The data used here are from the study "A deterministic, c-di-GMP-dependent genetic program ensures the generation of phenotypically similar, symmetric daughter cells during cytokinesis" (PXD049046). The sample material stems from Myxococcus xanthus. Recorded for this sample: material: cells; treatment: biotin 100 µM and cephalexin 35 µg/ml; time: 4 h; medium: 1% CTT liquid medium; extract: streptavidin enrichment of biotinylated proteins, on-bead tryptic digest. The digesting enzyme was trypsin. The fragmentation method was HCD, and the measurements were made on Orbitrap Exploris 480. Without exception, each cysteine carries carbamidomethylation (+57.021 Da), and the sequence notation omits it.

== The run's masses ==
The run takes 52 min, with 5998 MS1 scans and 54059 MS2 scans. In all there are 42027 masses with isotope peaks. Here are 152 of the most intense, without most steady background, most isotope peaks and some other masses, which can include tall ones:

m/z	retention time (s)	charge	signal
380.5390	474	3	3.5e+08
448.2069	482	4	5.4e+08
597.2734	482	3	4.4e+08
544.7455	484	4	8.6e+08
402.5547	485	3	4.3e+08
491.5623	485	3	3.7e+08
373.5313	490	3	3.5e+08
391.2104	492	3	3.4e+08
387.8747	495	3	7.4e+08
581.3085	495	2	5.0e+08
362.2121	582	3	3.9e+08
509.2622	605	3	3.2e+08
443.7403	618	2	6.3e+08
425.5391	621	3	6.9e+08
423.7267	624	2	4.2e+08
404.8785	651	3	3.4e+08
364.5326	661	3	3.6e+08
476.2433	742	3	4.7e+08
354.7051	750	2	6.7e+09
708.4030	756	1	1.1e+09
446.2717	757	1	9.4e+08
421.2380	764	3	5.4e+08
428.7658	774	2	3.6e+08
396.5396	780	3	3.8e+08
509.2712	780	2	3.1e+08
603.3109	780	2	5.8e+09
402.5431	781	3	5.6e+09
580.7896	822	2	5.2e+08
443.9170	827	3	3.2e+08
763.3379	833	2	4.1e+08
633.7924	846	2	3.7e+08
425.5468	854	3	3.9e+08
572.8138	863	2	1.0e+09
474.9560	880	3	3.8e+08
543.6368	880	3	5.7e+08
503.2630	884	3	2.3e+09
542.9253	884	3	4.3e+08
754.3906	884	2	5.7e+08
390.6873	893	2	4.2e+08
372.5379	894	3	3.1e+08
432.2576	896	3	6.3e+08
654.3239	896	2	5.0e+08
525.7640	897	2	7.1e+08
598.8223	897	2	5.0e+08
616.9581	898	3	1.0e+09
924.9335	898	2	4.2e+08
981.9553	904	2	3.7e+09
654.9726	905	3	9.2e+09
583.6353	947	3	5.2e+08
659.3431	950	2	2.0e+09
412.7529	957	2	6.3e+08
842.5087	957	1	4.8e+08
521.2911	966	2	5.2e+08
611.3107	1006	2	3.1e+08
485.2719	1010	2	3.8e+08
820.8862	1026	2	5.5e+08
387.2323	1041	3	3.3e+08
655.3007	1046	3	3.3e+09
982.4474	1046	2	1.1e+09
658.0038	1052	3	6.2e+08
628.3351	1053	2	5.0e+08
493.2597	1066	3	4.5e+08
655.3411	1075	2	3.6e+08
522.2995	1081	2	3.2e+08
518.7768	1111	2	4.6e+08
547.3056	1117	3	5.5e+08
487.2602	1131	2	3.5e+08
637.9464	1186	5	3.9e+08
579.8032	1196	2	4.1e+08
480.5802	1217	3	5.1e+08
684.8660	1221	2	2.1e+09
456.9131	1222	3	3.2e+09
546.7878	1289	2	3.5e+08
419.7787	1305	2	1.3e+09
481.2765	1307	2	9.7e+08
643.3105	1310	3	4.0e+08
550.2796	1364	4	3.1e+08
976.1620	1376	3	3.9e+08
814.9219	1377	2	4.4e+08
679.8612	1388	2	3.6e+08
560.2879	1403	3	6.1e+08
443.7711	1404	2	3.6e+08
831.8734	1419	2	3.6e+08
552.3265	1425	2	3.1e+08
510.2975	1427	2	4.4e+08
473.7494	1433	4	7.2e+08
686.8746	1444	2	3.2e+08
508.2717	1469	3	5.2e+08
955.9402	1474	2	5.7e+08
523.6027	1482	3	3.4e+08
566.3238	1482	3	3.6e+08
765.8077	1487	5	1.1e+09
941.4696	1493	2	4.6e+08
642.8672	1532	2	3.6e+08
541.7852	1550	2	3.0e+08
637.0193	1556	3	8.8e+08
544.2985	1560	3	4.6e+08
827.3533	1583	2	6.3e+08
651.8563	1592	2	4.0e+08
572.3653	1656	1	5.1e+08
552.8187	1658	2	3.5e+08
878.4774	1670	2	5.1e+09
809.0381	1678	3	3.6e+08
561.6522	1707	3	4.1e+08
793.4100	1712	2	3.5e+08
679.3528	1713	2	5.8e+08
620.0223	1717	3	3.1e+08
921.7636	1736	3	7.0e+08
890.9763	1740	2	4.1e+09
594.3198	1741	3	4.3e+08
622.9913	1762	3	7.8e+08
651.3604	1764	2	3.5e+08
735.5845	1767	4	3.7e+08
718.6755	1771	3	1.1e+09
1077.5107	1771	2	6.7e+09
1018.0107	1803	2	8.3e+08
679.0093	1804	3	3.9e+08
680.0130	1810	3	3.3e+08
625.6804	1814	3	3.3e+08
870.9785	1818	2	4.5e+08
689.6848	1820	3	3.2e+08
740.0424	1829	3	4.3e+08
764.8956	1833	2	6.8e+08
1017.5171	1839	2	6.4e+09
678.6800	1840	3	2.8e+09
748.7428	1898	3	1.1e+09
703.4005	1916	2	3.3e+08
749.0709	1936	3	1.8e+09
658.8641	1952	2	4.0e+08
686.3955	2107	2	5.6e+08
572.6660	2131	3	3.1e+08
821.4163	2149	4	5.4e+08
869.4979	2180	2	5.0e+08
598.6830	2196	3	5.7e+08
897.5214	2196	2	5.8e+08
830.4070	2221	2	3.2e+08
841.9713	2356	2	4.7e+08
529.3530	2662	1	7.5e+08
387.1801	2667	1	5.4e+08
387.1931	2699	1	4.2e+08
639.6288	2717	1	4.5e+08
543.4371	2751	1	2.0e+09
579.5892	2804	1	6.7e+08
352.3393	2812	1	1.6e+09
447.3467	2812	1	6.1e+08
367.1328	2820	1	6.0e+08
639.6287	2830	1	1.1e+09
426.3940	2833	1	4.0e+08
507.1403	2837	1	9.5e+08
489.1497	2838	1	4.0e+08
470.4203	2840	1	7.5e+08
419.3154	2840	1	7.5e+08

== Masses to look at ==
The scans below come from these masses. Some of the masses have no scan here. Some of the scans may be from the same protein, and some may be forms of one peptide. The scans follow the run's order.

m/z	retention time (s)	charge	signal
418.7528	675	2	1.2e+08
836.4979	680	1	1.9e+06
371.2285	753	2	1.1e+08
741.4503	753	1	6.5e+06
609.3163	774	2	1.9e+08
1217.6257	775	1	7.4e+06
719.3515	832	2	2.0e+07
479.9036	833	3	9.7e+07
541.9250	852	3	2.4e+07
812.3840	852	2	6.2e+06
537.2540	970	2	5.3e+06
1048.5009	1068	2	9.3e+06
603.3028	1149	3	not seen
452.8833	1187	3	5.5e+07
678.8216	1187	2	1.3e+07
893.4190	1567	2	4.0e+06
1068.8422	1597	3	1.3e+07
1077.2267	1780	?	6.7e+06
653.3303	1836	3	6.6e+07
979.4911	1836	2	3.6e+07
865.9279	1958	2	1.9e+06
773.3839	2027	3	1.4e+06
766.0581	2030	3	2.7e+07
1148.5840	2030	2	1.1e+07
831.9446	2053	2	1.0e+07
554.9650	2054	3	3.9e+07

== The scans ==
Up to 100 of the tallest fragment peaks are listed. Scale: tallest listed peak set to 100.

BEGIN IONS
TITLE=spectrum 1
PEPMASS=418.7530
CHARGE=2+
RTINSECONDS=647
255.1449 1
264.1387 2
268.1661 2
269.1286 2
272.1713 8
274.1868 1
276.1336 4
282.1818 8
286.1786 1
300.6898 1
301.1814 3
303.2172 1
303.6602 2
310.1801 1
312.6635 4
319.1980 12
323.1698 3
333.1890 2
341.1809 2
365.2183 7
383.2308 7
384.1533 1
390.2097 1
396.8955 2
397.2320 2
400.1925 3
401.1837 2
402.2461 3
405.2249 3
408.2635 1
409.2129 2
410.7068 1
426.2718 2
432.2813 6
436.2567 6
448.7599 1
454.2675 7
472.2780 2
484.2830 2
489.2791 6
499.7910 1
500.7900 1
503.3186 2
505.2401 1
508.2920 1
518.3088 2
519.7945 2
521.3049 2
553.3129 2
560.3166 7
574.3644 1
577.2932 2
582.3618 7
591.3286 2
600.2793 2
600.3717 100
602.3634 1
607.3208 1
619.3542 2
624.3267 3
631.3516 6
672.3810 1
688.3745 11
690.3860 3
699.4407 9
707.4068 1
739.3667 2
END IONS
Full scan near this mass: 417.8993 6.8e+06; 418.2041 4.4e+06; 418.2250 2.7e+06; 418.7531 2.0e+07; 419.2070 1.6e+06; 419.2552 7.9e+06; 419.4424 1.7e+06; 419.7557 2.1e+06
Annotated peaks:
319.20,y_3
432.28,y_4
503.32,y_5
600.37,y_6
300.69,y_6 2+
699.44,y_7
405.22,b_4
518.31,b_5
619.35,b_6
310.18,b_6 2+
582.36,y_6-H2O
672.38,b_7-H2O
268.17,internal VPA
282.18,internal PAL
286.18,internal ALT
383.23,internal PALT
454.27,internal PALTA
Proposed sequence: HVPALTAK (high)
Protein: Tetratricopeptide repeat protein (MXAN_3218, Q1D7F6)
Probable co-eluting peptide: FGAASGVAR, 2+, precursor 418.22. Ions: b_3 276.13, y_4 402.25, y_5 489.28, y_6 560.32, y_7 631.35, y_8 688.37

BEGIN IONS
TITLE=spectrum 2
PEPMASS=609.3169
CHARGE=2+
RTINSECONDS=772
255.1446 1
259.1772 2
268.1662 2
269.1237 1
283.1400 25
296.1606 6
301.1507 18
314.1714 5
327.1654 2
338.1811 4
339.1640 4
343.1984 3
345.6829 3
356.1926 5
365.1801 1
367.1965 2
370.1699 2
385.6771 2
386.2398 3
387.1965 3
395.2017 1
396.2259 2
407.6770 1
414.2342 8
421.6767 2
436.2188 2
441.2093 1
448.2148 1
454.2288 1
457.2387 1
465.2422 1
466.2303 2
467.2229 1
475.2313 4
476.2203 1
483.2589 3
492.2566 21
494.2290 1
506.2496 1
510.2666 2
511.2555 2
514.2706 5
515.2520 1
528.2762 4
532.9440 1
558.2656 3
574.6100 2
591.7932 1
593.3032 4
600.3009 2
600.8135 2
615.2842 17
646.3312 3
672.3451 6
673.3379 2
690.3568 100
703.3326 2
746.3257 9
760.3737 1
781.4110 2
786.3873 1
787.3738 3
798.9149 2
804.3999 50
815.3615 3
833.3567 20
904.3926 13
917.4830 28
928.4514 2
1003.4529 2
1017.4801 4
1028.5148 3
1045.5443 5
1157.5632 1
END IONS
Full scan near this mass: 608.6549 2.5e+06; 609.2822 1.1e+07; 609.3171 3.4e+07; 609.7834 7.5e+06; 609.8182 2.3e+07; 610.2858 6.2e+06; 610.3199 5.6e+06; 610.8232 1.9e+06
Annotated peaks:
338.18,y_2
395.20,y_3
492.26,y_4
593.30,y_5
690.36,y_6
345.68,y_6 2+
804.40,y_7
917.48,y_8
1045.54,y_9
301.15,b_3
414.23,b_4
528.28,b_5
475.23,y_4-NH3
672.35,y_6-H2O
786.39,y_7-H2O
787.37,y_7-NH3
1028.51,y_9-NH3
514.27,y_9-H2O 2+
283.14,b_3-H2O
396.23,b_4-H2O
510.27,b_5-H2O
511.26,b_5-NH3
386.24,a_4
296.16,internal PTP
343.20,internal TQL
356.19,internal QLN
457.24,internal TQLN
Proposed sequence: ATQLNPTPGYR (high)
Protein: Tetratricopeptide repeat protein (MXAN_3218, Q1D7F6)
Probable co-eluting peptide: EALASMGGNPDR, 2+, precursor 609.28. Ions: b_3 314.17, y_3 387.20, y_5 558.27, y_6 615.28, y_7 746.33, y_8 833.36, y_9 904.39, y_10 1017.48

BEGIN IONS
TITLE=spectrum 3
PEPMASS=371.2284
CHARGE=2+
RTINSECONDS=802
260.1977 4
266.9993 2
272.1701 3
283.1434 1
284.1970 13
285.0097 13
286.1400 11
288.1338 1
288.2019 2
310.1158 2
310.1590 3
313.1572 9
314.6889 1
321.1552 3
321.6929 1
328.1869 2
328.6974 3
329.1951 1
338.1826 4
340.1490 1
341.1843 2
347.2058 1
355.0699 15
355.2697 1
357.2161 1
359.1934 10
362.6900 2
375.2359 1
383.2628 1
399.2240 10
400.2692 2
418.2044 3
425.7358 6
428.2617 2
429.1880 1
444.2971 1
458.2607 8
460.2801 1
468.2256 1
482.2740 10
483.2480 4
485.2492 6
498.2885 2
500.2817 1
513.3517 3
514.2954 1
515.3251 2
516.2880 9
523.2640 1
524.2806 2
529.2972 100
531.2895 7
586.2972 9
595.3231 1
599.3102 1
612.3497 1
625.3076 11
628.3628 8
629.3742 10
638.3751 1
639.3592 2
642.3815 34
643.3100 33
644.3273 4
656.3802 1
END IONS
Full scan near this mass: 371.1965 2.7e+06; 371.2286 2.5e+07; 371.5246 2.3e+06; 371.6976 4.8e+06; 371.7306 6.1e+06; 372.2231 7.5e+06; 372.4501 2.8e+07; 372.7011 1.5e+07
Annotated peaks:
359.19,y_3
458.26,y_4
529.30,y_5
642.38,y_6
321.69,y_6 2+
284.20,b_3
383.26,b_4
498.29,b_5
341.18,y_3-H2O
355.27,a_4
286.14,internal AVD
399.22,internal LAVD
Proposed sequence: VLAVDPK (high)
Protein: Tetratricopeptide repeat protein (MXAN_3218, Q1D7F6)

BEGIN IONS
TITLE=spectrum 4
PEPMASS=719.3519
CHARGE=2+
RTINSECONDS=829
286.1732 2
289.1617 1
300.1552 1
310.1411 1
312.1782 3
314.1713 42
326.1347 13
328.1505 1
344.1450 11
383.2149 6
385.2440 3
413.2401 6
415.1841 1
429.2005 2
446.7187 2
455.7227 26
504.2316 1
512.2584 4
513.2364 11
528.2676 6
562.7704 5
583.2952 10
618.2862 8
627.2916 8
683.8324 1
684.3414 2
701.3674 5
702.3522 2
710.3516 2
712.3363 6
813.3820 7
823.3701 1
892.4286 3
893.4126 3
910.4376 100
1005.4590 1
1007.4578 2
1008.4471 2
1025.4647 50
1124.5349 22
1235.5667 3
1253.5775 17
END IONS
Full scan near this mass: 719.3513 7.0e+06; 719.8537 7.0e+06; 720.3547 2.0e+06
Annotated peaks:
312.18,y_2
383.21,y_3
512.26,y_4
583.30,y_5
712.34,y_6
813.38,y_7
910.44,y_8
455.72,y_8 2+
1025.46,y_9
513.24,y_9 2+
1124.53,y_10
562.77,y_10 2+
1253.58,y_11
627.29,y_11 2+
683.83,y_12 2+
314.17,b_3
413.24,b_4
528.27,b_5
892.43,y_8-H2O
893.41,y_8-NH3
446.72,y_8-H2O 2+
1007.46,y_9-H2O
1008.45,y_9-NH3
504.23,y_9-H2O 2+
1235.57,y_11-H2O
618.29,y_11-H2O 2+
286.17,a_3
385.24,a_4
710.35,p-H2O 2+
310.14,internal PTE-H2O
326.13,internal EVD-H2O
328.15,internal PTE
344.15,internal EVD
Proposed sequence: AIEVDPTEAEAHR (high)
Protein: Tetratricopeptide repeat protein (MXAN_3218, Q1D7F6)

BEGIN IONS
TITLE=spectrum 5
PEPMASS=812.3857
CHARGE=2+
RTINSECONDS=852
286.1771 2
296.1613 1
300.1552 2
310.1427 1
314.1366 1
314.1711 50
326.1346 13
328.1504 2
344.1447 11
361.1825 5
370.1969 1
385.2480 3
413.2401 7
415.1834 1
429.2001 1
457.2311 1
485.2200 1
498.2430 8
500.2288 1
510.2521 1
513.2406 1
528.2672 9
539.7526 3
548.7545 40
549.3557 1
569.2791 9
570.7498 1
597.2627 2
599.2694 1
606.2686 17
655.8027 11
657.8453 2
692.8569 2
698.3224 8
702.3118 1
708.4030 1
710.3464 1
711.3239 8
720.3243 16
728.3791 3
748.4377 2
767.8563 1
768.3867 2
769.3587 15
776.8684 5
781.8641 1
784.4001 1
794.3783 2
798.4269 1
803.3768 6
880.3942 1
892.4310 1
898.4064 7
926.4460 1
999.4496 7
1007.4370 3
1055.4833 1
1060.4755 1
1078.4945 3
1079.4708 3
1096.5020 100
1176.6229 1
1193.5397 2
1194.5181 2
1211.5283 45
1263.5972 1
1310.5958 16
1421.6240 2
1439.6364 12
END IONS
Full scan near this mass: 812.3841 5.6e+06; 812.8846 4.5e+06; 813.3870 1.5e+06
Against scan 4, this peptide measures about 186.07 Da heavier. The peaks in common include scan 4's b_3, b_4 and b_5. Moved by the same mass: that scan's y_2 to 498.24 (y_4 here), y_3 to 569.28 (y_5 here), y_4 to 698.32 (y_6 here), y_5 to 769.36 (y_7 here), y_6 to 898.41 (y_8 here).
Annotated peaks:
361.18,y_3
498.24,y_4
569.28,y_5
698.32,y_6
769.36,y_7
898.41,y_8
999.45,y_9
500.23,y_9 2+
1096.50,y_10
548.75,y_10 2+
1211.53,y_11
606.27,y_11 2+
1310.60,y_12
655.80,y_12 2+
1439.64,y_13
720.32,y_13 2+
776.87,y_14 2+
314.17,b_3
413.24,b_4
528.27,b_5
926.45,b_9
1055.48,b_10
710.35,b_13 2+
767.86,b_14 2+
880.39,y_8-H2O
1078.49,y_10-H2O
1079.47,y_10-NH3
539.75,y_10-H2O 2+
597.26,y_11-H2O 2+
1421.62,y_13-H2O
711.32,y_13-H2O 2+
296.16,b_3-H2O
510.25,b_5-H2O
286.18,a_3
803.38,p-H2O 2+
310.14,internal PTE-H2O
314.14,internal DPT
326.13,internal EVD-H2O
328.15,internal PTE
344.14,internal EVD
457.23,internal IEVD
599.27,internal PTEAEA
Proposed sequence: AIEVDPTEAEAHRDA (high)
Protein: Tetratricopeptide repeat protein (MXAN_3218, Q1D7F6)

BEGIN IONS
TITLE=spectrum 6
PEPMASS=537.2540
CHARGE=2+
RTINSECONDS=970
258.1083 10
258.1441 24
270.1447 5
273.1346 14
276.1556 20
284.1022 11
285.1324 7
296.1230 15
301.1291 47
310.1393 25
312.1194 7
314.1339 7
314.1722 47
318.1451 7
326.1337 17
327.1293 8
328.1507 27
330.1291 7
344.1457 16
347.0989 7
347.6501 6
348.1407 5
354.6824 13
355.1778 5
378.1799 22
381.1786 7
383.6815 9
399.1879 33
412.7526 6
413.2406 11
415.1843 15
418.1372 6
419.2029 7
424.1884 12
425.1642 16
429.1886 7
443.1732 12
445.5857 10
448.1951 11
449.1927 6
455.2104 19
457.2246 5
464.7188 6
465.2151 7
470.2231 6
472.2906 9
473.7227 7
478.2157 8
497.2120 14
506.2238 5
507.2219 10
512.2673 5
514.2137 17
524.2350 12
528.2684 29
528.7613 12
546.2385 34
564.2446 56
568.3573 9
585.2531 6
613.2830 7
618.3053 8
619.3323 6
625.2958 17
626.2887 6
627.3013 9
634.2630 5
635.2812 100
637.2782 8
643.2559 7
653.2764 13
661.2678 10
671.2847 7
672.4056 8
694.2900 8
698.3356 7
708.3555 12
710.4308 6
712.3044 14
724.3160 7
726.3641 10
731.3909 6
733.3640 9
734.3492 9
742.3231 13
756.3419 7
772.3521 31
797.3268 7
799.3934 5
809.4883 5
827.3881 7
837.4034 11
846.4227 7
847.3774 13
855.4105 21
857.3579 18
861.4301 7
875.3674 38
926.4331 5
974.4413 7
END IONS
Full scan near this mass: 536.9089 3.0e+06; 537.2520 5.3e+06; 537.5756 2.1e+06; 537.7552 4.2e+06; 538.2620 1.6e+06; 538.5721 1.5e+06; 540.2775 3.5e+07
Compared with scan 4, the neutral mass is about 364.20 Da lighter. Shared peaks include that scan's b_3, b_4 and b_5. Shifted by that mass: that scan's y_6 to 348.14 (y_3 here), y_7 to 449.19 (y_4 here), y_8 to 546.24 (y_5 here), y_9 to 661.27 (y_6 here).
Annotated peaks:
348.14,y_3
449.19,y_4
546.24,y_5
661.27,y_6
314.17,b_3
413.24,b_4
528.27,b_5
726.36,b_7
855.41,b_8
330.13,y_3-H2O
643.26,y_6-H2O
742.32,y_7-H2O
708.36,b_7-H2O
837.40,b_8-H2O
Proposed sequence: AIEVDPTEAE (high)
Protein: Tetratricopeptide repeat protein (MXAN_3218, Q1D7F6)

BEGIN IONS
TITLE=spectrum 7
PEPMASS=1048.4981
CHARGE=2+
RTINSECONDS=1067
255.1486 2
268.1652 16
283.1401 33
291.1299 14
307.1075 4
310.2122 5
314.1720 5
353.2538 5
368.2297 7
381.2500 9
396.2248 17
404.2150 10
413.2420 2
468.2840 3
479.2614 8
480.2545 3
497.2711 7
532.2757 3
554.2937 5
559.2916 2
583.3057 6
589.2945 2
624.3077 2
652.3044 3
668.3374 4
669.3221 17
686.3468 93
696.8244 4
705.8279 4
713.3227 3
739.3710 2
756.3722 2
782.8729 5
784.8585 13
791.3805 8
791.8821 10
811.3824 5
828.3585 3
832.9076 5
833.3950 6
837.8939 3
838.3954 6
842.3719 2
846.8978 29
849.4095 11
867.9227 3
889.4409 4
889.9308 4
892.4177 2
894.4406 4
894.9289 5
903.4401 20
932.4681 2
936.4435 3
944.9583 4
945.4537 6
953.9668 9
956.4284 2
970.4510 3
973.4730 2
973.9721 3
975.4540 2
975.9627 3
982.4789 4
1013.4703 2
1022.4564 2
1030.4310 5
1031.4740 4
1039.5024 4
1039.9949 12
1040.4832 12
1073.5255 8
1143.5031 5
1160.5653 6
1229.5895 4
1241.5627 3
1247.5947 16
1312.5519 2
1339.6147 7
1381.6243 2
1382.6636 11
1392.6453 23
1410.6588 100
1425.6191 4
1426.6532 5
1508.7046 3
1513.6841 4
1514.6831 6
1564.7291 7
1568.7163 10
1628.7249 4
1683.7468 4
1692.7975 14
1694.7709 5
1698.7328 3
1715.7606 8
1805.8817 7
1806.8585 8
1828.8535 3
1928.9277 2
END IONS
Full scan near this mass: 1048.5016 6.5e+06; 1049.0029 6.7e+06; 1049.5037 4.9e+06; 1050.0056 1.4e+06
Against scan 5, the neutral mass is about 472.22 Da heavier. Recurring here: that scan's b_3 and b_4. Shifted by that mass, divided by the ion's charge: scan 5's y_3 to 833.40 (y_7 here), y_4 to 970.45 (y_8 here), y_7 to 1241.56 (y_11 here), y_10 to 1568.72 (y_14 here), y_10 2+ to 784.86 (y_14 2+ here).
Annotated peaks:
307.11,y_2
833.40,y_7
970.45,y_8
1241.56,y_11
1568.72,y_14
784.86,y_14 2+
1683.75,y_15
842.37,y_15 2+
956.43,y_17 2+
314.17,b_3
413.24,b_4
975.45,b_18 2+
975.96,b_18 2+ iso1
Proposed sequence: AIEVDPTEAEAHRDAALCQ (medium)
Protein: Tetratricopeptide repeat protein (MXAN_3218, Q1D7F6), if the peptide is right

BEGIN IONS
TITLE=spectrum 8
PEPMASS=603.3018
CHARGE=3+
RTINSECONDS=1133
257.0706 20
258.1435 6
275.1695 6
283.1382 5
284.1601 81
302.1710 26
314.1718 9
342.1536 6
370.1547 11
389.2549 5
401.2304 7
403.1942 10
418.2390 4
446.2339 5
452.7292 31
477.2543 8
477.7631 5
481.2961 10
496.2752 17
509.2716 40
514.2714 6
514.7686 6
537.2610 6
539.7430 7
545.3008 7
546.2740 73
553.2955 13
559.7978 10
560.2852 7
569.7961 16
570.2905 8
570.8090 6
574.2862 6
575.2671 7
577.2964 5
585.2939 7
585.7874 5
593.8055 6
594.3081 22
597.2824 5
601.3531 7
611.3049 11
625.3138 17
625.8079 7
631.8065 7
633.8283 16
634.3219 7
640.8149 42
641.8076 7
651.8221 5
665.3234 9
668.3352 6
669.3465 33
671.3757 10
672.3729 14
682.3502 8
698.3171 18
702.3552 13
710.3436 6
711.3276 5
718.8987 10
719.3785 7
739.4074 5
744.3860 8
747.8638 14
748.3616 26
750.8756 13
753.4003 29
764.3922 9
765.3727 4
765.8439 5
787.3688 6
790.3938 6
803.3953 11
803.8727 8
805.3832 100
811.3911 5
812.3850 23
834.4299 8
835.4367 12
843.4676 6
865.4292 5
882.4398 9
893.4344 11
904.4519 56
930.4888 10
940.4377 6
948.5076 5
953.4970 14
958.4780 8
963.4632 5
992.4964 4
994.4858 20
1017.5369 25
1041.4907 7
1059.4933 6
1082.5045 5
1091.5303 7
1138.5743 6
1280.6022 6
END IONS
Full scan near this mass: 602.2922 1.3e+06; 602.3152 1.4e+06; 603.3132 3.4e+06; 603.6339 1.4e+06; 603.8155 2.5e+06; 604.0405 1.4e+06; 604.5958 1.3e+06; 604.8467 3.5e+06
Against scan 5, this peptide measures about 184.13 Da heavier. The peaks in common include that scan's b_3 and b_13 2+. Moved by the same mass: scan 5's y_3 to 545.30 (y_5 here), y_5 to 753.40 (y_7 here), y_6 to 882.44 (y_8 here), y_7 to 953.50 (y_9 here), y_10 to 1280.60 (y_12 here).
Annotated peaks:
545.30,y_5
682.35,y_6
753.40,y_7
882.44,y_8
953.50,y_9
1082.50,y_10
1280.60,y_12
640.81,y_12 2+
698.32,y_13 2+
747.86,y_14 2+
812.39,y_15 2+
314.17,b_3
625.31,b_6
710.34,b_13 2+
665.32,y_6-NH3
865.43,y_8-NH3
631.81,y_12-H2O 2+
803.87,y_15-NH3 2+
Proposed sequence: AIEVDPTEAEAHRDAAL (high)
Protein: Tetratricopeptide repeat protein (MXAN_3218, Q1D7F6)

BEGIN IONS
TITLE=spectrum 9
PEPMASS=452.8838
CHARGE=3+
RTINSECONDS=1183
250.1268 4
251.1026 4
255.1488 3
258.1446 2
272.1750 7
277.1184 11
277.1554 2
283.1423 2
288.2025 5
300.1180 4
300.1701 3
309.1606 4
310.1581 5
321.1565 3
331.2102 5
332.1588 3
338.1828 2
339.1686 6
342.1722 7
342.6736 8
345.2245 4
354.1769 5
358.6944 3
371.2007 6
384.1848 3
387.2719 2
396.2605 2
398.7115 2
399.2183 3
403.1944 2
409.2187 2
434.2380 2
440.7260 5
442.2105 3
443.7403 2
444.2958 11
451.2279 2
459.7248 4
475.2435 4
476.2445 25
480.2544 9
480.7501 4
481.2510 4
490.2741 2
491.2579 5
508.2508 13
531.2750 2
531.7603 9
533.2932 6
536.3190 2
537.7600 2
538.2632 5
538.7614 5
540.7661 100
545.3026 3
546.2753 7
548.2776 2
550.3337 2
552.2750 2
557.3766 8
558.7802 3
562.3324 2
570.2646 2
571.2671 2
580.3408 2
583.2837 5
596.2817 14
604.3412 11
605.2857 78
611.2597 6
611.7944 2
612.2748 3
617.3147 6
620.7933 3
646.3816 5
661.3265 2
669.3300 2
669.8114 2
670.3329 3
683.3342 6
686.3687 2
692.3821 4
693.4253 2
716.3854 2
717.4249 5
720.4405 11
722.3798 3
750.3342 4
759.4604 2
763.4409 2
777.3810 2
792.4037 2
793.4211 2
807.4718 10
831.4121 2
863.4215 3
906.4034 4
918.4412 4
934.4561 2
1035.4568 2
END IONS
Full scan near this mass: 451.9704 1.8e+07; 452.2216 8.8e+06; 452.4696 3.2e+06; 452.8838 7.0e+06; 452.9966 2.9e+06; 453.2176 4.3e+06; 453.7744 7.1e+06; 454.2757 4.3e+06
Annotated peaks:
451.23,y_3
611.26,y_4
384.18,y_5 2+
440.73,y_6 2+
476.24,y_7 2+
540.77,y_8 2+
605.29,y_9 2+
277.12,b_2
906.40,b_7
750.33,y_5-NH3
863.42,y_6-NH3
934.46,y_7-NH3
531.76,y_8-H2O 2+
596.28,y_9-H2O 2+
Proposed sequence: FEEALRCFER (high)
Protein: Tetratricopeptide repeat protein (MXAN_3218, Q1D7F6)
Probable co-eluting peptide: KLPGPSLTPSDVHAYAR, 4+, precursor 453.00. Ions: b_4 396.26, y_3 409.22, y_4 480.25, b_6 580.34, y_5 617.31, b_7 693.43, y_6 716.39, y_7 831.41, y_8 918.44

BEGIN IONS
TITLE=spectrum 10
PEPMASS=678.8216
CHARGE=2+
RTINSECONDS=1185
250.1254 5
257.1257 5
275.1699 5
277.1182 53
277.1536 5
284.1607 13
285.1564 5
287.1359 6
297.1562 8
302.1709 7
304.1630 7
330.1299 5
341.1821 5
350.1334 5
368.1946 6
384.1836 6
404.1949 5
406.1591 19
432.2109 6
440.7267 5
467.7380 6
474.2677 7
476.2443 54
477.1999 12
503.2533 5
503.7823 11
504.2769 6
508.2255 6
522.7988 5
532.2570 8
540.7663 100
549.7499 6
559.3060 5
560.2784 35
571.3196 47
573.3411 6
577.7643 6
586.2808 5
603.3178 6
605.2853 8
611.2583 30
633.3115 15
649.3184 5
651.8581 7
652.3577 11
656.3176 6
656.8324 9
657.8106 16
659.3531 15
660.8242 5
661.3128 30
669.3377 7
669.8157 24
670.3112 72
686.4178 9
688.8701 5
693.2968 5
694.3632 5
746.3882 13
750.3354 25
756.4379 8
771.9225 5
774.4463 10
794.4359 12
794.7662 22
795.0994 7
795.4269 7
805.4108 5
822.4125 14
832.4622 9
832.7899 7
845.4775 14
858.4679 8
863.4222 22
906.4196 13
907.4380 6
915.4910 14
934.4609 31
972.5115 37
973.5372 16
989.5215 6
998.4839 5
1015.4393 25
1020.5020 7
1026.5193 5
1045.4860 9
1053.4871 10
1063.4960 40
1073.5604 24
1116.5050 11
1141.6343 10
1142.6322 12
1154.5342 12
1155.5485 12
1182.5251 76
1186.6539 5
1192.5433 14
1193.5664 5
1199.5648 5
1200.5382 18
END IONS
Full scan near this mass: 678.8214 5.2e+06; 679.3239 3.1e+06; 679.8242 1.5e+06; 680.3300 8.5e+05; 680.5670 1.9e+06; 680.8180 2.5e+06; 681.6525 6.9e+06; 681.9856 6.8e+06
The same neutral mass as scan 9, in a different charge state and at about the same time. Shared peaks include that scan's b_2, b_7, y_4, y_5 2+, y_6 2+, y_7 2+, y_8 2+ and y_9 2+.
Annotated peaks:
304.16,y_2
611.26,y_4
384.18,y_5 2+
440.73,y_6 2+
476.24,y_7 2+
540.77,y_8 2+
605.29,y_9 2+
277.12,b_2
406.16,b_3
477.20,b_4
746.39,b_6
906.42,b_7
1053.49,b_8
1182.53,b_9
287.14,y_2-NH3
750.34,y_5-NH3
863.42,y_6-NH3
432.21,y_6-NH3 2+
934.46,y_7-NH3
467.74,y_7-NH3 2+
1063.50,y_8-NH3
532.26,y_8-NH3 2+
1192.54,y_9-NH3
1154.53,a_9
669.82,p-H2O 2+
670.31,p-NH3 2+
330.13,internal EEA
Proposed sequence: FEEALRCFER (high)
Protein: Tetratricopeptide repeat protein (MXAN_3218, Q1D7F6)
Probable co-eluting peptide: GNLTGGGDLVIEGR, 2+, precursor 679.36. Ions: b_3 285.16, y_4 474.27, y_6 686.42, y_8 858.47, y_9 915.49, y_10 972.51, y_11 1073.56

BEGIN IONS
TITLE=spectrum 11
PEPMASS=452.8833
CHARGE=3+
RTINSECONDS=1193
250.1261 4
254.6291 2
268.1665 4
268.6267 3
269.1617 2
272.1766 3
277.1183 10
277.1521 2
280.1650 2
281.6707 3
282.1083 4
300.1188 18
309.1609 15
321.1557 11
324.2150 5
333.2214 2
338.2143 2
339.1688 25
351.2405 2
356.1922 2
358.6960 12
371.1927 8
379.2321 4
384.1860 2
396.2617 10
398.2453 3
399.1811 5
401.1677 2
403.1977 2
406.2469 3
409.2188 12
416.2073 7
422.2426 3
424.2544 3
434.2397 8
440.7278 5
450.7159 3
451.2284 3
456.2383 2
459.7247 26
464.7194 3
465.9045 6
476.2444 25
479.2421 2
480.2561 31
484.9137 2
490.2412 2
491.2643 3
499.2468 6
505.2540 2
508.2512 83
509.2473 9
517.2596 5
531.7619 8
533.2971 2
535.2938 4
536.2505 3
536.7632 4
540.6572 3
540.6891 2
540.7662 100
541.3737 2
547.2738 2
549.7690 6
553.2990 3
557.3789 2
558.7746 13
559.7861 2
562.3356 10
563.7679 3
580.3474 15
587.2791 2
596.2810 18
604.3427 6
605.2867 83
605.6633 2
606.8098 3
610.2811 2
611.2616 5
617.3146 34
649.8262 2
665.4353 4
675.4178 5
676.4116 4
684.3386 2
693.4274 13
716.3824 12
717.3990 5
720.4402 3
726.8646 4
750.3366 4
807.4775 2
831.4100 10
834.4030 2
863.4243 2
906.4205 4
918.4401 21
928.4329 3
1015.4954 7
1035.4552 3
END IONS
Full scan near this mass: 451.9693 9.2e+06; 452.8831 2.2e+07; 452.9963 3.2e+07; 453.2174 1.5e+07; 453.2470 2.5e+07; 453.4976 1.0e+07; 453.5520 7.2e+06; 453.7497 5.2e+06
The same neutral mass as scan 10, in a different charge state and at about the same time. Recurring here: that scan's b_2, b_7, y_4, y_5 2+, y_6 2+, y_7 2+, y_8 2+ and y_9 2+.
Annotated peaks:
451.23,y_3
611.26,y_4
384.19,y_5 2+
440.73,y_6 2+
476.24,y_7 2+
540.77,y_8 2+
605.29,y_9 2+
277.12,b_2
906.42,b_7
750.34,y_5-NH3
863.42,y_6-NH3
531.76,y_8-H2O 2+
596.28,y_9-H2O 2+
Proposed sequence: FEEALRCFER (high)
Protein: Tetratricopeptide repeat protein (MXAN_3218, Q1D7F6)
Probable co-eluting peptide: KLPGPSLTPSDVHAYAR, 4+, precursor 453.00. Ions: b_4 396.26, y_3 409.22, y_4 480.26, b_6 580.35, y_5 617.31, b_7 693.43, y_6 716.38, y_7 831.41, y_8 918.44, y_9 1015.50

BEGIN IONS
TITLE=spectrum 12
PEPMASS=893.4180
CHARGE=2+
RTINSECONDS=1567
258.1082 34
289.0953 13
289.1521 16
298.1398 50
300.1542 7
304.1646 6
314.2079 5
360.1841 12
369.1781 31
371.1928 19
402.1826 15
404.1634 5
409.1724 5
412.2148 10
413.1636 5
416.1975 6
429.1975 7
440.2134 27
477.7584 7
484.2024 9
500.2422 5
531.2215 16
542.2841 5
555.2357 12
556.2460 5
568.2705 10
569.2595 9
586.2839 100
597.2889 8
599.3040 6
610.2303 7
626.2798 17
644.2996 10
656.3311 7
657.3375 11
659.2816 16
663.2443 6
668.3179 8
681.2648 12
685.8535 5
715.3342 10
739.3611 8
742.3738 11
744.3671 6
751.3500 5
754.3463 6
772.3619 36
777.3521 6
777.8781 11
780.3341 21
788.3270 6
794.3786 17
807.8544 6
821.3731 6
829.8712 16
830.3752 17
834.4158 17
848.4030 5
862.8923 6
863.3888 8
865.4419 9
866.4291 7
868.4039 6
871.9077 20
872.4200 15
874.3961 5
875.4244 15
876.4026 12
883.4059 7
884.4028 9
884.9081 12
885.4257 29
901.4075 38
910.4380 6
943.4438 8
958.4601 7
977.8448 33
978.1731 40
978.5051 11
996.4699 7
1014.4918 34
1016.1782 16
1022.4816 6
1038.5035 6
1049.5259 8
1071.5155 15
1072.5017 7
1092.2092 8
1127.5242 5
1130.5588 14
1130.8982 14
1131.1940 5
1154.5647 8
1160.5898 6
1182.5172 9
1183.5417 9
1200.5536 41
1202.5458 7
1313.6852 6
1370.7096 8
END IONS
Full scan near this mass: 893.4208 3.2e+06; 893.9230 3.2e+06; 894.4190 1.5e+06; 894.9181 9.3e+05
Annotated peaks:
289.15,y_3
360.18,y_4
586.28,y_6
715.33,y_7
885.43,y_9
258.11,b_3
371.19,b_4
531.22,b_5
659.28,b_6
772.36,b_7
901.41,b_8
1014.49,b_9
1071.52,b_10
1200.55,b_11
568.27,y_6-H2O
569.26,y_6-NH3
868.40,y_9-NH3
754.35,b_7-H2O
883.41,b_8-H2O
996.47,b_9-H2O
1183.54,b_11-NH3
744.37,a_7
884.40,p-H2O 2+
884.91,p-NH3 2+
298.14,internal PEA
300.15,internal ELG
369.18,internal PEAA
402.18,internal LCQ
413.16,internal GEPE
416.20,internal AALC
429.20,internal ELGE
440.21,internal PEAAA
Proposed sequence: DAALCQLELGEPEAAAQ (high)
Protein: Tetratricopeptide repeat protein (MXAN_3218, Q1D7F6)

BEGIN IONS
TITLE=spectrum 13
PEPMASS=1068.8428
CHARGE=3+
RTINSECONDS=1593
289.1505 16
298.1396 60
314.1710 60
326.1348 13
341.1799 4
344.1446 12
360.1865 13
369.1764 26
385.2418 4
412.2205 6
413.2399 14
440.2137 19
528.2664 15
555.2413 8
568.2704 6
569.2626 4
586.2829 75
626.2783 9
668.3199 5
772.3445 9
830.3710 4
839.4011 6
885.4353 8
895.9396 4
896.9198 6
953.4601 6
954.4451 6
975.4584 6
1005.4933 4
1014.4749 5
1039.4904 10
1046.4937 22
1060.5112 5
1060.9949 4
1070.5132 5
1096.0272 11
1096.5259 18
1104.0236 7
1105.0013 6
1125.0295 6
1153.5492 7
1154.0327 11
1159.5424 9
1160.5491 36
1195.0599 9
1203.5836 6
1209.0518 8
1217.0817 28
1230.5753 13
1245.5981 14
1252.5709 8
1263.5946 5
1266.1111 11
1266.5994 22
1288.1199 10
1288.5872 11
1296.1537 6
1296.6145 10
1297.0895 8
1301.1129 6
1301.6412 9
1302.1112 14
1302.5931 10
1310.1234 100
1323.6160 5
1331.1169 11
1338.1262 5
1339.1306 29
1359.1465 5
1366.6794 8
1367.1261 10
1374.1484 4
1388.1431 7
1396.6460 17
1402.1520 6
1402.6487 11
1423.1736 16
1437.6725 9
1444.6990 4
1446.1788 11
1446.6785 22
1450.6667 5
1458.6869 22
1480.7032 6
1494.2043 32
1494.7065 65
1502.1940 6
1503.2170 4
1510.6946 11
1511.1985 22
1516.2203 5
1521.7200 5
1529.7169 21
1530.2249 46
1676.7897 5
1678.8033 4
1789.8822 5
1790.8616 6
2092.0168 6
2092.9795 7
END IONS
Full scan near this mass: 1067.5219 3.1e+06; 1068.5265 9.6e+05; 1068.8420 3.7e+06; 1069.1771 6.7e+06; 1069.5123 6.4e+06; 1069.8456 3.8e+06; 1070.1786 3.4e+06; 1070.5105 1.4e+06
Compared with scan 8, this peptide measures about 1396.62 Da heavier. Recurring here: that scan's b_3. Moved by the same mass, divided by the ion's charge: scan 8's y_12 2+ to 1339.13 (y_25 2+ here), y_13 2+ to 1396.65 (y_26 2+ here), y_14 2+ to 1446.18 (y_27 2+ here), y_15 2+ to 1510.69 (y_28 2+ here).
Annotated peaks:
289.15,y_3
360.19,y_4
586.28,y_6
772.34,y_8
885.44,y_9
1014.47,y_10
1339.13,y_25 2+
1396.65,y_26 2+
1446.18,y_27 2+
1510.69,y_28 2+
314.17,b_3
413.24,b_4
528.27,b_5
1263.59,b_12
1676.79,b_16
1789.88,b_17
975.46,b_18 2+
1039.49,b_19 2+
1096.03,b_20 2+
1160.55,b_21 2+
1217.08,b_22 2+
1245.60,b_23 2+
1310.12,b_24 2+
1423.17,b_26 2+
1458.69,b_27 2+
1494.20,b_28 2+
1529.72,b_29 2+
568.27,y_6-H2O
569.26,y_6-NH3
1388.14,y_26-NH3 2+
1437.67,y_27-NH3 2+
1502.19,y_28-NH3 2+
1402.65,b_13-NH3
1301.11,b_24-H2O 2+
385.24,a_4
298.14,internal PEA
326.13,internal EVD-H2O
344.14,internal EVD
369.18,internal PEAA
440.21,internal PEAAA
1096.53,b_20 2+ iso1
1446.68,y_27 2+ iso1
1494.71,b_28 2+ iso1
1511.20,y_28 2+ iso1
1530.22,b_29 2+ iso1
Proposed sequence: AIEVDPTEAEAHRDAALCQLELGEPEAAAQ (high)
Protein: Tetratricopeptide repeat protein (MXAN_3218, Q1D7F6)

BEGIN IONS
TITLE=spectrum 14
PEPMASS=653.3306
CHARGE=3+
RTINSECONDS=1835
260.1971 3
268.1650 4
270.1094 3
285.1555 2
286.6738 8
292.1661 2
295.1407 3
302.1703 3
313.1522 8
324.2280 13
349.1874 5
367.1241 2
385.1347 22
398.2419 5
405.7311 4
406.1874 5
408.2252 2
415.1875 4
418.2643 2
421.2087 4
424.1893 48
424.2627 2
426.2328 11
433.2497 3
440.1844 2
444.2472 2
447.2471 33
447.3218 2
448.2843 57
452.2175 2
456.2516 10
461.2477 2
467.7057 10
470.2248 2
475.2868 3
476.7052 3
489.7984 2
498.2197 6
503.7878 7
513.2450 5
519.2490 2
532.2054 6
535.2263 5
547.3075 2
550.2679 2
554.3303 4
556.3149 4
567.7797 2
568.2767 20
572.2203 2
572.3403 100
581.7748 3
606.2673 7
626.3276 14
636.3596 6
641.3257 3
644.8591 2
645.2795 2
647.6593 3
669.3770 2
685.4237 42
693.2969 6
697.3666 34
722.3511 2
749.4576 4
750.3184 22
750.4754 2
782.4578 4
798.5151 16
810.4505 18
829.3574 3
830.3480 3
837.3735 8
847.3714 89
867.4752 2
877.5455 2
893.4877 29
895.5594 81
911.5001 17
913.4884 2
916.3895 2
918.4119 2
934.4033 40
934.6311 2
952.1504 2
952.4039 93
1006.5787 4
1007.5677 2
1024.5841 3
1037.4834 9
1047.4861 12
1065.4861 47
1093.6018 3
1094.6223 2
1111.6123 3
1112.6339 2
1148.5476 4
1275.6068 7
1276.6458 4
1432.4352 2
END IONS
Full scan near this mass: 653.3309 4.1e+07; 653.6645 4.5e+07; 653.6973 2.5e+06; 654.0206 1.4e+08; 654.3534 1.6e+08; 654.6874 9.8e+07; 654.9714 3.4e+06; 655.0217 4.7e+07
Annotated peaks:
406.19,y_3
535.23,y_4
606.27,y_5
693.30,y_6
750.32,y_7
847.37,y_8
424.19,y_8 2+
934.40,y_9
467.71,y_9 2+
1047.49,y_10
1148.55,y_11
513.25,b_4
626.33,b_5
697.37,b_6
349.19,b_6 2+
810.45,b_7
405.73,b_7 2+
911.50,b_8
456.25,b_8 2+
1024.58,b_9
1111.61,b_10
556.31,b_10 2+
829.36,y_8-H2O
830.35,y_8-NH3
415.19,y_8-H2O 2+
916.39,y_9-H2O
893.49,b_8-H2O
447.25,b_8-H2O 2+
1006.58,b_9-H2O
503.79,b_9-H2O 2+
1093.60,b_10-H2O
547.31,b_10-H2O 2+
782.46,a_7
647.66,p-NH3 3+
302.17,internal TLS
313.15,internal PGSA
Proposed sequence: HVFELALTLSPGSAECAR (high)
Protein: Tetratricopeptide repeat protein (MXAN_3218, Q1D7F6)

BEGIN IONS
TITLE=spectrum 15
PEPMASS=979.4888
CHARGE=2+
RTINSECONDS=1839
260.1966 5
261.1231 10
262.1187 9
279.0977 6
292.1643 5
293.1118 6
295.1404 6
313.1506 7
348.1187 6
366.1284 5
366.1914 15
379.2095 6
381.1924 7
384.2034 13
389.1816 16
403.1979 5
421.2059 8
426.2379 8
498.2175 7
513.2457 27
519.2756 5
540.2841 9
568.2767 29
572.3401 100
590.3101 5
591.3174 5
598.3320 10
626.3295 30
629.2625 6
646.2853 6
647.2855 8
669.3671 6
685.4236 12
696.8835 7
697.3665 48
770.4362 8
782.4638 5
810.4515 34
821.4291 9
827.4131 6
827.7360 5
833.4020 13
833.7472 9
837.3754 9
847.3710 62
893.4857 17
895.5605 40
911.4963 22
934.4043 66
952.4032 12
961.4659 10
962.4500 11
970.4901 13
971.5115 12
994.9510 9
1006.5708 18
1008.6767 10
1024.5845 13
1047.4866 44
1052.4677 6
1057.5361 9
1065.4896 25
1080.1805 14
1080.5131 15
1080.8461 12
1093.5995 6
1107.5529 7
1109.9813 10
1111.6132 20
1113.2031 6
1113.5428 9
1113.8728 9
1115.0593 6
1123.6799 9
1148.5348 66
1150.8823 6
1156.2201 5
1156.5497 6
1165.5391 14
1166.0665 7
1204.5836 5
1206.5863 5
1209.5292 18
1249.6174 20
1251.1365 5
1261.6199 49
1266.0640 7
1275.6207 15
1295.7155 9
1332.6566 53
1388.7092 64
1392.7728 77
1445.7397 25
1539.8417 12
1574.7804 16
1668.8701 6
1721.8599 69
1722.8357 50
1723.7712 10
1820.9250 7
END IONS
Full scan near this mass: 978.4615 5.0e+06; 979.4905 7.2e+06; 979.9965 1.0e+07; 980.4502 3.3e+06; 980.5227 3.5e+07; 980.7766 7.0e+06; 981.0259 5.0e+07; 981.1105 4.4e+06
The same neutral mass as scan 14, at another charge and at about the same time. The peaks in common include that scan's b_7, b_8, b_9, b_10, y_8, y_9, y_10 and y_11.
Annotated peaks:
847.37,y_8
934.40,y_9
1047.49,y_10
1148.53,y_11
1261.62,y_12
1332.66,y_13
1445.74,y_14
1574.78,y_15
1721.86,y_16
1820.93,y_17
384.20,b_3
513.25,b_4
626.33,b_5
697.37,b_6
810.45,b_7
911.50,b_8
1024.58,b_9
1111.61,b_10
366.19,b_3-H2O
893.49,b_8-H2O
1006.57,b_9-H2O
1093.60,b_10-H2O
598.33,a_5
669.37,a_6
970.49,p-H2O 2+
313.15,internal PGSA
Proposed sequence: HVFELALTLSPGSAECAR (high)
Protein: Tetratricopeptide repeat protein (MXAN_3218, Q1D7F6)

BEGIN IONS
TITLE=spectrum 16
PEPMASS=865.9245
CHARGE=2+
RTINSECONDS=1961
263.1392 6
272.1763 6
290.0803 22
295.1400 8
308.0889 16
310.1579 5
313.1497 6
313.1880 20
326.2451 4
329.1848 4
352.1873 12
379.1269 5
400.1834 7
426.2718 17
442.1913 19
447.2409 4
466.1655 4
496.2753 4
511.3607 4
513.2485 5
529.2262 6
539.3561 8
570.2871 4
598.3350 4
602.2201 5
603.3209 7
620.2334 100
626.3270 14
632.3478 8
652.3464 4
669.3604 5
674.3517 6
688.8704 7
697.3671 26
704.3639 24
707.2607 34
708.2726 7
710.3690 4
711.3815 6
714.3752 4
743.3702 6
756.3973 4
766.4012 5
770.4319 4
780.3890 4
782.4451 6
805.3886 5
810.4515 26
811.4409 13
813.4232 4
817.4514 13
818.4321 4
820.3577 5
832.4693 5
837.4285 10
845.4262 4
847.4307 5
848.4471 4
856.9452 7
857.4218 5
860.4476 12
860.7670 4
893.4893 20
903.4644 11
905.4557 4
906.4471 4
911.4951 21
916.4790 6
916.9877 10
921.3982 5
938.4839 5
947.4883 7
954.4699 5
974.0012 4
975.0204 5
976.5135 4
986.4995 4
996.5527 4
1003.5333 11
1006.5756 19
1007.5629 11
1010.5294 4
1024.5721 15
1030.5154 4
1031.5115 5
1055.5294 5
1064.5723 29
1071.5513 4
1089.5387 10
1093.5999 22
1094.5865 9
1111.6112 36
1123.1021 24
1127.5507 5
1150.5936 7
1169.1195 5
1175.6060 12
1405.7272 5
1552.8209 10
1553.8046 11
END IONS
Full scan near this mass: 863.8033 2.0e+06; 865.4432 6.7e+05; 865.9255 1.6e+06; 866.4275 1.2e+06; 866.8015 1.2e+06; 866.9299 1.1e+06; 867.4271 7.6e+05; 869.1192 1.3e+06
Relative to scan 15, the neutral mass is about 227.13 Da lighter. The peaks in common include that scan's b_4, b_5, b_6, b_7, b_8, b_9 and b_10. Moved by the same mass: that scan's y_8 to 620.23 (y_6 here), y_9 to 707.26 (y_7 here), y_10 to 820.36 (y_8 here), y_11 to 921.40 (y_9 here).
Annotated peaks:
308.09,y_2
379.13,y_3
466.17,y_4
620.23,y_6
707.26,y_7
820.36,y_8
921.40,y_9
513.25,b_4
626.33,b_5
697.37,b_6
810.45,b_7
911.50,b_8
1024.57,b_9
1111.61,b_10
1552.82,b_15
290.08,y_2-H2O
602.22,y_6-H2O
893.49,b_8-H2O
447.24,b_8-H2O 2+
1006.58,b_9-H2O
1093.60,b_10-H2O
1405.73,b_14-H2O
598.34,a_5
857.42,p-NH3 2+
313.15,internal PGSA
442.19,internal PGSAE
Proposed sequence: HVFELALTLSPGSAEC (high)
Protein: Tetratricopeptide repeat protein (MXAN_3218, Q1D7F6)

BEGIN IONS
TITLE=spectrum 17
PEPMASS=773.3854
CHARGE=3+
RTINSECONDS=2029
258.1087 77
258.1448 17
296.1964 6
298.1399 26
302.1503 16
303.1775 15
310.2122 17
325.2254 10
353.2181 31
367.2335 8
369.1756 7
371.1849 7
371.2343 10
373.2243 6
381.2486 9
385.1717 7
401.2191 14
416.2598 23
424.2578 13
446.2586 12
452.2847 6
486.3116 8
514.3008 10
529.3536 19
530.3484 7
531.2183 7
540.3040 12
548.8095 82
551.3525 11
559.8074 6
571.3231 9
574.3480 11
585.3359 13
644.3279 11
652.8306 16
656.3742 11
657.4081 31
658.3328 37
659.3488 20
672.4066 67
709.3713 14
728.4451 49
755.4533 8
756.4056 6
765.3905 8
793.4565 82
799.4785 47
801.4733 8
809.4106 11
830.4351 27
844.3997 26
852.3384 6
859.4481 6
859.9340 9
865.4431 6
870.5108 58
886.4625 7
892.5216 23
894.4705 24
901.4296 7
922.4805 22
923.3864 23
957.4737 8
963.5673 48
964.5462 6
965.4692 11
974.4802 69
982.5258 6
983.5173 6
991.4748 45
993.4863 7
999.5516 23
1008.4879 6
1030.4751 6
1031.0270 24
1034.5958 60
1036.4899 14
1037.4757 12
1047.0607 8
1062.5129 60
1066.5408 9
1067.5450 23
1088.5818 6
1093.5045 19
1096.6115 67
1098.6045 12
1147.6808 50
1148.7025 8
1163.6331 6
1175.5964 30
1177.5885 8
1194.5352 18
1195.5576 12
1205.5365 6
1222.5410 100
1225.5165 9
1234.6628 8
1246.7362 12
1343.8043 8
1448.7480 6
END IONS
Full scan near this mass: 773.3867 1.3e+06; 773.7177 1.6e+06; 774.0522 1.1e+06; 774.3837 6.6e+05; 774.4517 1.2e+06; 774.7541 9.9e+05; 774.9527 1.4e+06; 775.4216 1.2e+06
Annotated peaks:
303.18,y_2
416.26,y_3
529.35,y_4
657.41,y_5
728.45,y_6
799.48,y_7
870.51,y_8
999.55,y_9
1096.61,y_10
548.81,y_10 2+
830.44,y_15 2+
894.47,y_16 2+
974.48,y_17 2+
1031.03,y_18 2+
1066.54,y_19 2+
258.11,b_3
531.22,b_5
923.39,b_8
1036.49,b_9
1093.50,b_10
1222.54,b_11
982.53,y_9-NH3
540.30,y_10-NH3 2+
765.39,y_14-NH3 2+
965.47,y_17-H2O 2+
298.14,internal PEA
369.18,internal PEAA
Proposed sequence: DAALCQLELGEPEAAAQLLQR and a sodium ion in place of a proton (+21.982 Da), position not fixed by the fragments (fairly high)
Protein: Tetratricopeptide repeat protein (MXAN_3218, Q1D7F6)

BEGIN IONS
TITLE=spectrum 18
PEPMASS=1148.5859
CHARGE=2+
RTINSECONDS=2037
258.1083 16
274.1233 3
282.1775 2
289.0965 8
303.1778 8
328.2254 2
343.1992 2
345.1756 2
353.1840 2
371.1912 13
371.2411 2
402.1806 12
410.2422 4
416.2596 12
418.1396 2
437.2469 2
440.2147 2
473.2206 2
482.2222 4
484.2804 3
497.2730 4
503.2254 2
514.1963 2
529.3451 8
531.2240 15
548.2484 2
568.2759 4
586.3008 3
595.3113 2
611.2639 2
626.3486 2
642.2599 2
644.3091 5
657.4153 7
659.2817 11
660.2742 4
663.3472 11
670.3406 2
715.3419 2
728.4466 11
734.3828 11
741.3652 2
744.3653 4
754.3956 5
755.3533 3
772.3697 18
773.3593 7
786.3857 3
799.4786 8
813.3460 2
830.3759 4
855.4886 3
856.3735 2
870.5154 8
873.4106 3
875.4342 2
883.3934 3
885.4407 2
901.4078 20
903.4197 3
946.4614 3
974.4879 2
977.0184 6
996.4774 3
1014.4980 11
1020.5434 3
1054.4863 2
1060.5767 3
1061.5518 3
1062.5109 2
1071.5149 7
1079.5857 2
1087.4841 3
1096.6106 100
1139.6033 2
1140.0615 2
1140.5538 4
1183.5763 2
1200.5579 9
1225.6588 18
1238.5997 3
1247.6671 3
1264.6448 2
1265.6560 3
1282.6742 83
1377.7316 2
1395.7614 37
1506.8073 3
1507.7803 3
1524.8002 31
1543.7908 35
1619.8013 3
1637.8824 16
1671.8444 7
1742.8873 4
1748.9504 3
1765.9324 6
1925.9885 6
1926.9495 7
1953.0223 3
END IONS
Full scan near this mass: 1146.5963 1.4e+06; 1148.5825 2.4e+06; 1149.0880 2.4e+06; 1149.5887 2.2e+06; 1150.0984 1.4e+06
Compared with scan 17, the neutral mass is about 21.98 Da lighter. The peaks in common include that scan's b_5, y_2, y_3, y_4, y_6, y_7, y_8 and y_10. Shifted by that mass: that scan's b_8 to 901.41, b_9 to 1014.50, b_10 to 1071.51, b_11 to 1200.56.
Annotated peaks:
303.18,y_2
416.26,y_3
529.35,y_4
728.45,y_6
799.48,y_7
870.52,y_8
1096.61,y_10
1225.66,y_11
1282.67,y_12
1395.76,y_13
1524.80,y_14
1637.88,y_15
1765.93,y_16
1925.99,y_17
258.11,b_3
371.19,b_4
531.22,b_5
659.28,b_6
772.37,b_7
901.41,b_8
1014.50,b_9
1071.51,b_10
1200.56,b_11
1079.59,y_10-NH3
1265.66,y_12-NH3
1507.78,y_14-NH3
754.40,y_14-NH3 2+
353.18,b_4-H2O
642.26,b_6-NH3
883.39,b_8-H2O
996.48,b_9-H2O
1054.49,b_10-NH3
343.20,a_4
503.23,a_5
873.41,a_8
1140.06,p-NH3 2+
274.12,internal LC
289.10,internal CQ
402.18,internal LCQ
440.21,internal PEAAA
473.22,internal ALCQ
484.28,internal QLEL
568.28,internal PEAAAQ
1140.55,p-NH3 2+ iso1
Proposed sequence: DAALCQLELGEPEAAAQLLQR (high)
Protein: Tetratricopeptide repeat protein (MXAN_3218, Q1D7F6)

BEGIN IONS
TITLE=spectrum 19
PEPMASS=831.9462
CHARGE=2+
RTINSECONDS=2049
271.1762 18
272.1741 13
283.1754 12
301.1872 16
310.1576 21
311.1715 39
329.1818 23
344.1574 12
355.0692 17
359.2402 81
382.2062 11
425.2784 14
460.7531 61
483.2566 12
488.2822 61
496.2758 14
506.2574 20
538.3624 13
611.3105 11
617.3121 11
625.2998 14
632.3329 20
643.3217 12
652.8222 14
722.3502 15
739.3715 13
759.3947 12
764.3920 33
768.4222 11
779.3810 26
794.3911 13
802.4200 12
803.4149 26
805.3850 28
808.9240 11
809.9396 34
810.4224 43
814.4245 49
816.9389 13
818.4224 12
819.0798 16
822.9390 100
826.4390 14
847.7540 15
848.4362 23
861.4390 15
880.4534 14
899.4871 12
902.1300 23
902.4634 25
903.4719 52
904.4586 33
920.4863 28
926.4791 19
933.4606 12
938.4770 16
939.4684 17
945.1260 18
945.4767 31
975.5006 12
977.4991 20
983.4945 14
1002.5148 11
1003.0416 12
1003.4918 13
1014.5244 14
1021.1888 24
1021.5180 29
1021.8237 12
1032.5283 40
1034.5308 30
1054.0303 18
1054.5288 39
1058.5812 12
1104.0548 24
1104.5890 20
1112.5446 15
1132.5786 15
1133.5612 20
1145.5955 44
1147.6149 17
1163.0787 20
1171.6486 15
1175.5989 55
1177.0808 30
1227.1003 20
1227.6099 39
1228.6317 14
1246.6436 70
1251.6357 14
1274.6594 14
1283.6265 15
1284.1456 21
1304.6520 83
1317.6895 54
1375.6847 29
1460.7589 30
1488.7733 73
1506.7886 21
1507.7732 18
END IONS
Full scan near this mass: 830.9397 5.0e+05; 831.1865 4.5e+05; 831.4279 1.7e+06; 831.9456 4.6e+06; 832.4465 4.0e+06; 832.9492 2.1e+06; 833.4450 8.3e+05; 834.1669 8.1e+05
Annotated peaks:
359.24,y_3
488.28,y_4
764.39,y_6
920.49,y_7
460.75,y_7 2+
632.33,y_10 2+
329.18,b_4
899.49,b_9
1175.60,b_11
1304.65,b_12
652.82,b_12 2+
1375.68,b_13
1488.77,b_14
271.18,y_2-NH3
903.47,y_7-NH3
1032.53,y_8-NH3
1145.60,y_9-NH3
1246.64,y_10-NH3
1317.69,y_11-NH3
759.39,y_13-NH3 2+
311.17,b_4-H2O
382.21,b_5-H2O
483.26,b_6-H2O
301.19,a_4
1147.61,a_11
822.94,p-H2O 2+
Proposed sequence: GASLATLERFEEALR (high)
Protein: Tetratricopeptide repeat protein (MXAN_3218, Q1D7F6)

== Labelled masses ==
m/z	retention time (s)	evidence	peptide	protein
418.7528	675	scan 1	HVPALTAK	Tetratricopeptide repeat protein (Q1D7F6)
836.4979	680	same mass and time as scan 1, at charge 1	HVPALTAK	Tetratricopeptide repeat protein (Q1D7F6)
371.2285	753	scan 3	VLAVDPK	Tetratricopeptide repeat protein (Q1D7F6)
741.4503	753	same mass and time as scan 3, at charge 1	VLAVDPK	Tetratricopeptide repeat protein (Q1D7F6)
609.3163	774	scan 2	ATQLNPTPGYR	Tetratricopeptide repeat protein (Q1D7F6)
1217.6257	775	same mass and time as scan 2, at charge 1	ATQLNPTPGYR	Tetratricopeptide repeat protein (Q1D7F6)
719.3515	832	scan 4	AIEVDPTEAEAHR	Tetratricopeptide repeat protein (Q1D7F6)
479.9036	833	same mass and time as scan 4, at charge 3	AIEVDPTEAEAHR	Tetratricopeptide repeat protein (Q1D7F6)
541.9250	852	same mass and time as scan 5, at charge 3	AIEVDPTEAEAHRDA	Tetratricopeptide repeat protein (Q1D7F6)
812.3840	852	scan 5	AIEVDPTEAEAHRDA	Tetratricopeptide repeat protein (Q1D7F6)
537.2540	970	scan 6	AIEVDPTEAE	Tetratricopeptide repeat protein (Q1D7F6)
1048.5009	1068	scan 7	AIEVDPTEAEAHRDAALCQ (uncertain)	Tetratricopeptide repeat protein (Q1D7F6), if the peptide is right
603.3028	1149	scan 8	AIEVDPTEAEAHRDAAL	Tetratricopeptide repeat protein (Q1D7F6)
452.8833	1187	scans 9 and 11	FEEALRCFER	Tetratricopeptide repeat protein (Q1D7F6)
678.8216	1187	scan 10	FEEALRCFER	Tetratricopeptide repeat protein (Q1D7F6)
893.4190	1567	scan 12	DAALCQLELGEPEAAAQ	Tetratricopeptide repeat protein (Q1D7F6)
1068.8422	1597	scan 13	AIEVDPTEAEAHRDAALCQLELGEPEAAAQ	Tetratricopeptide repeat protein (Q1D7F6)
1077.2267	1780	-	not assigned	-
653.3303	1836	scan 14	HVFELALTLSPGSAECAR	Tetratricopeptide repeat protein (Q1D7F6)
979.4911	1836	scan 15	HVFELALTLSPGSAECAR	Tetratricopeptide repeat protein (Q1D7F6)
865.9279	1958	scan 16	HVFELALTLSPGSAEC	Tetratricopeptide repeat protein (Q1D7F6)
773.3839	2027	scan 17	DAALCQLELGEPEAAAQLLQR, carrying a sodium ion in place of a proton (+21.982 Da) at an undetermined site	Tetratricopeptide repeat protein (Q1D7F6)
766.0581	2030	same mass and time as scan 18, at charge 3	DAALCQLELGEPEAAAQLLQR	Tetratricopeptide repeat protein (Q1D7F6)
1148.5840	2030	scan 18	DAALCQLELGEPEAAAQLLQR	Tetratricopeptide repeat protein (Q1D7F6)
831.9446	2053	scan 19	GASLATLERFEEALR	Tetratricopeptide repeat protein (Q1D7F6)
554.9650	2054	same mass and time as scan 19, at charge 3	GASLATLERFEEALR	Tetratricopeptide repeat protein (Q1D7F6)

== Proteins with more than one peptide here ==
- Scans 1, 2, 3, 4, 5, 6, 8, 9, 10, 11, 12, 13, 14, 15, 16, 17, 18 and 19: 14 peptides of Tetratricopeptide repeat protein (MXAN_3218, Q1D7F6). These scans cover residues 31-109 and 141-158 of its 188 residues. Scan 7 may belong here too.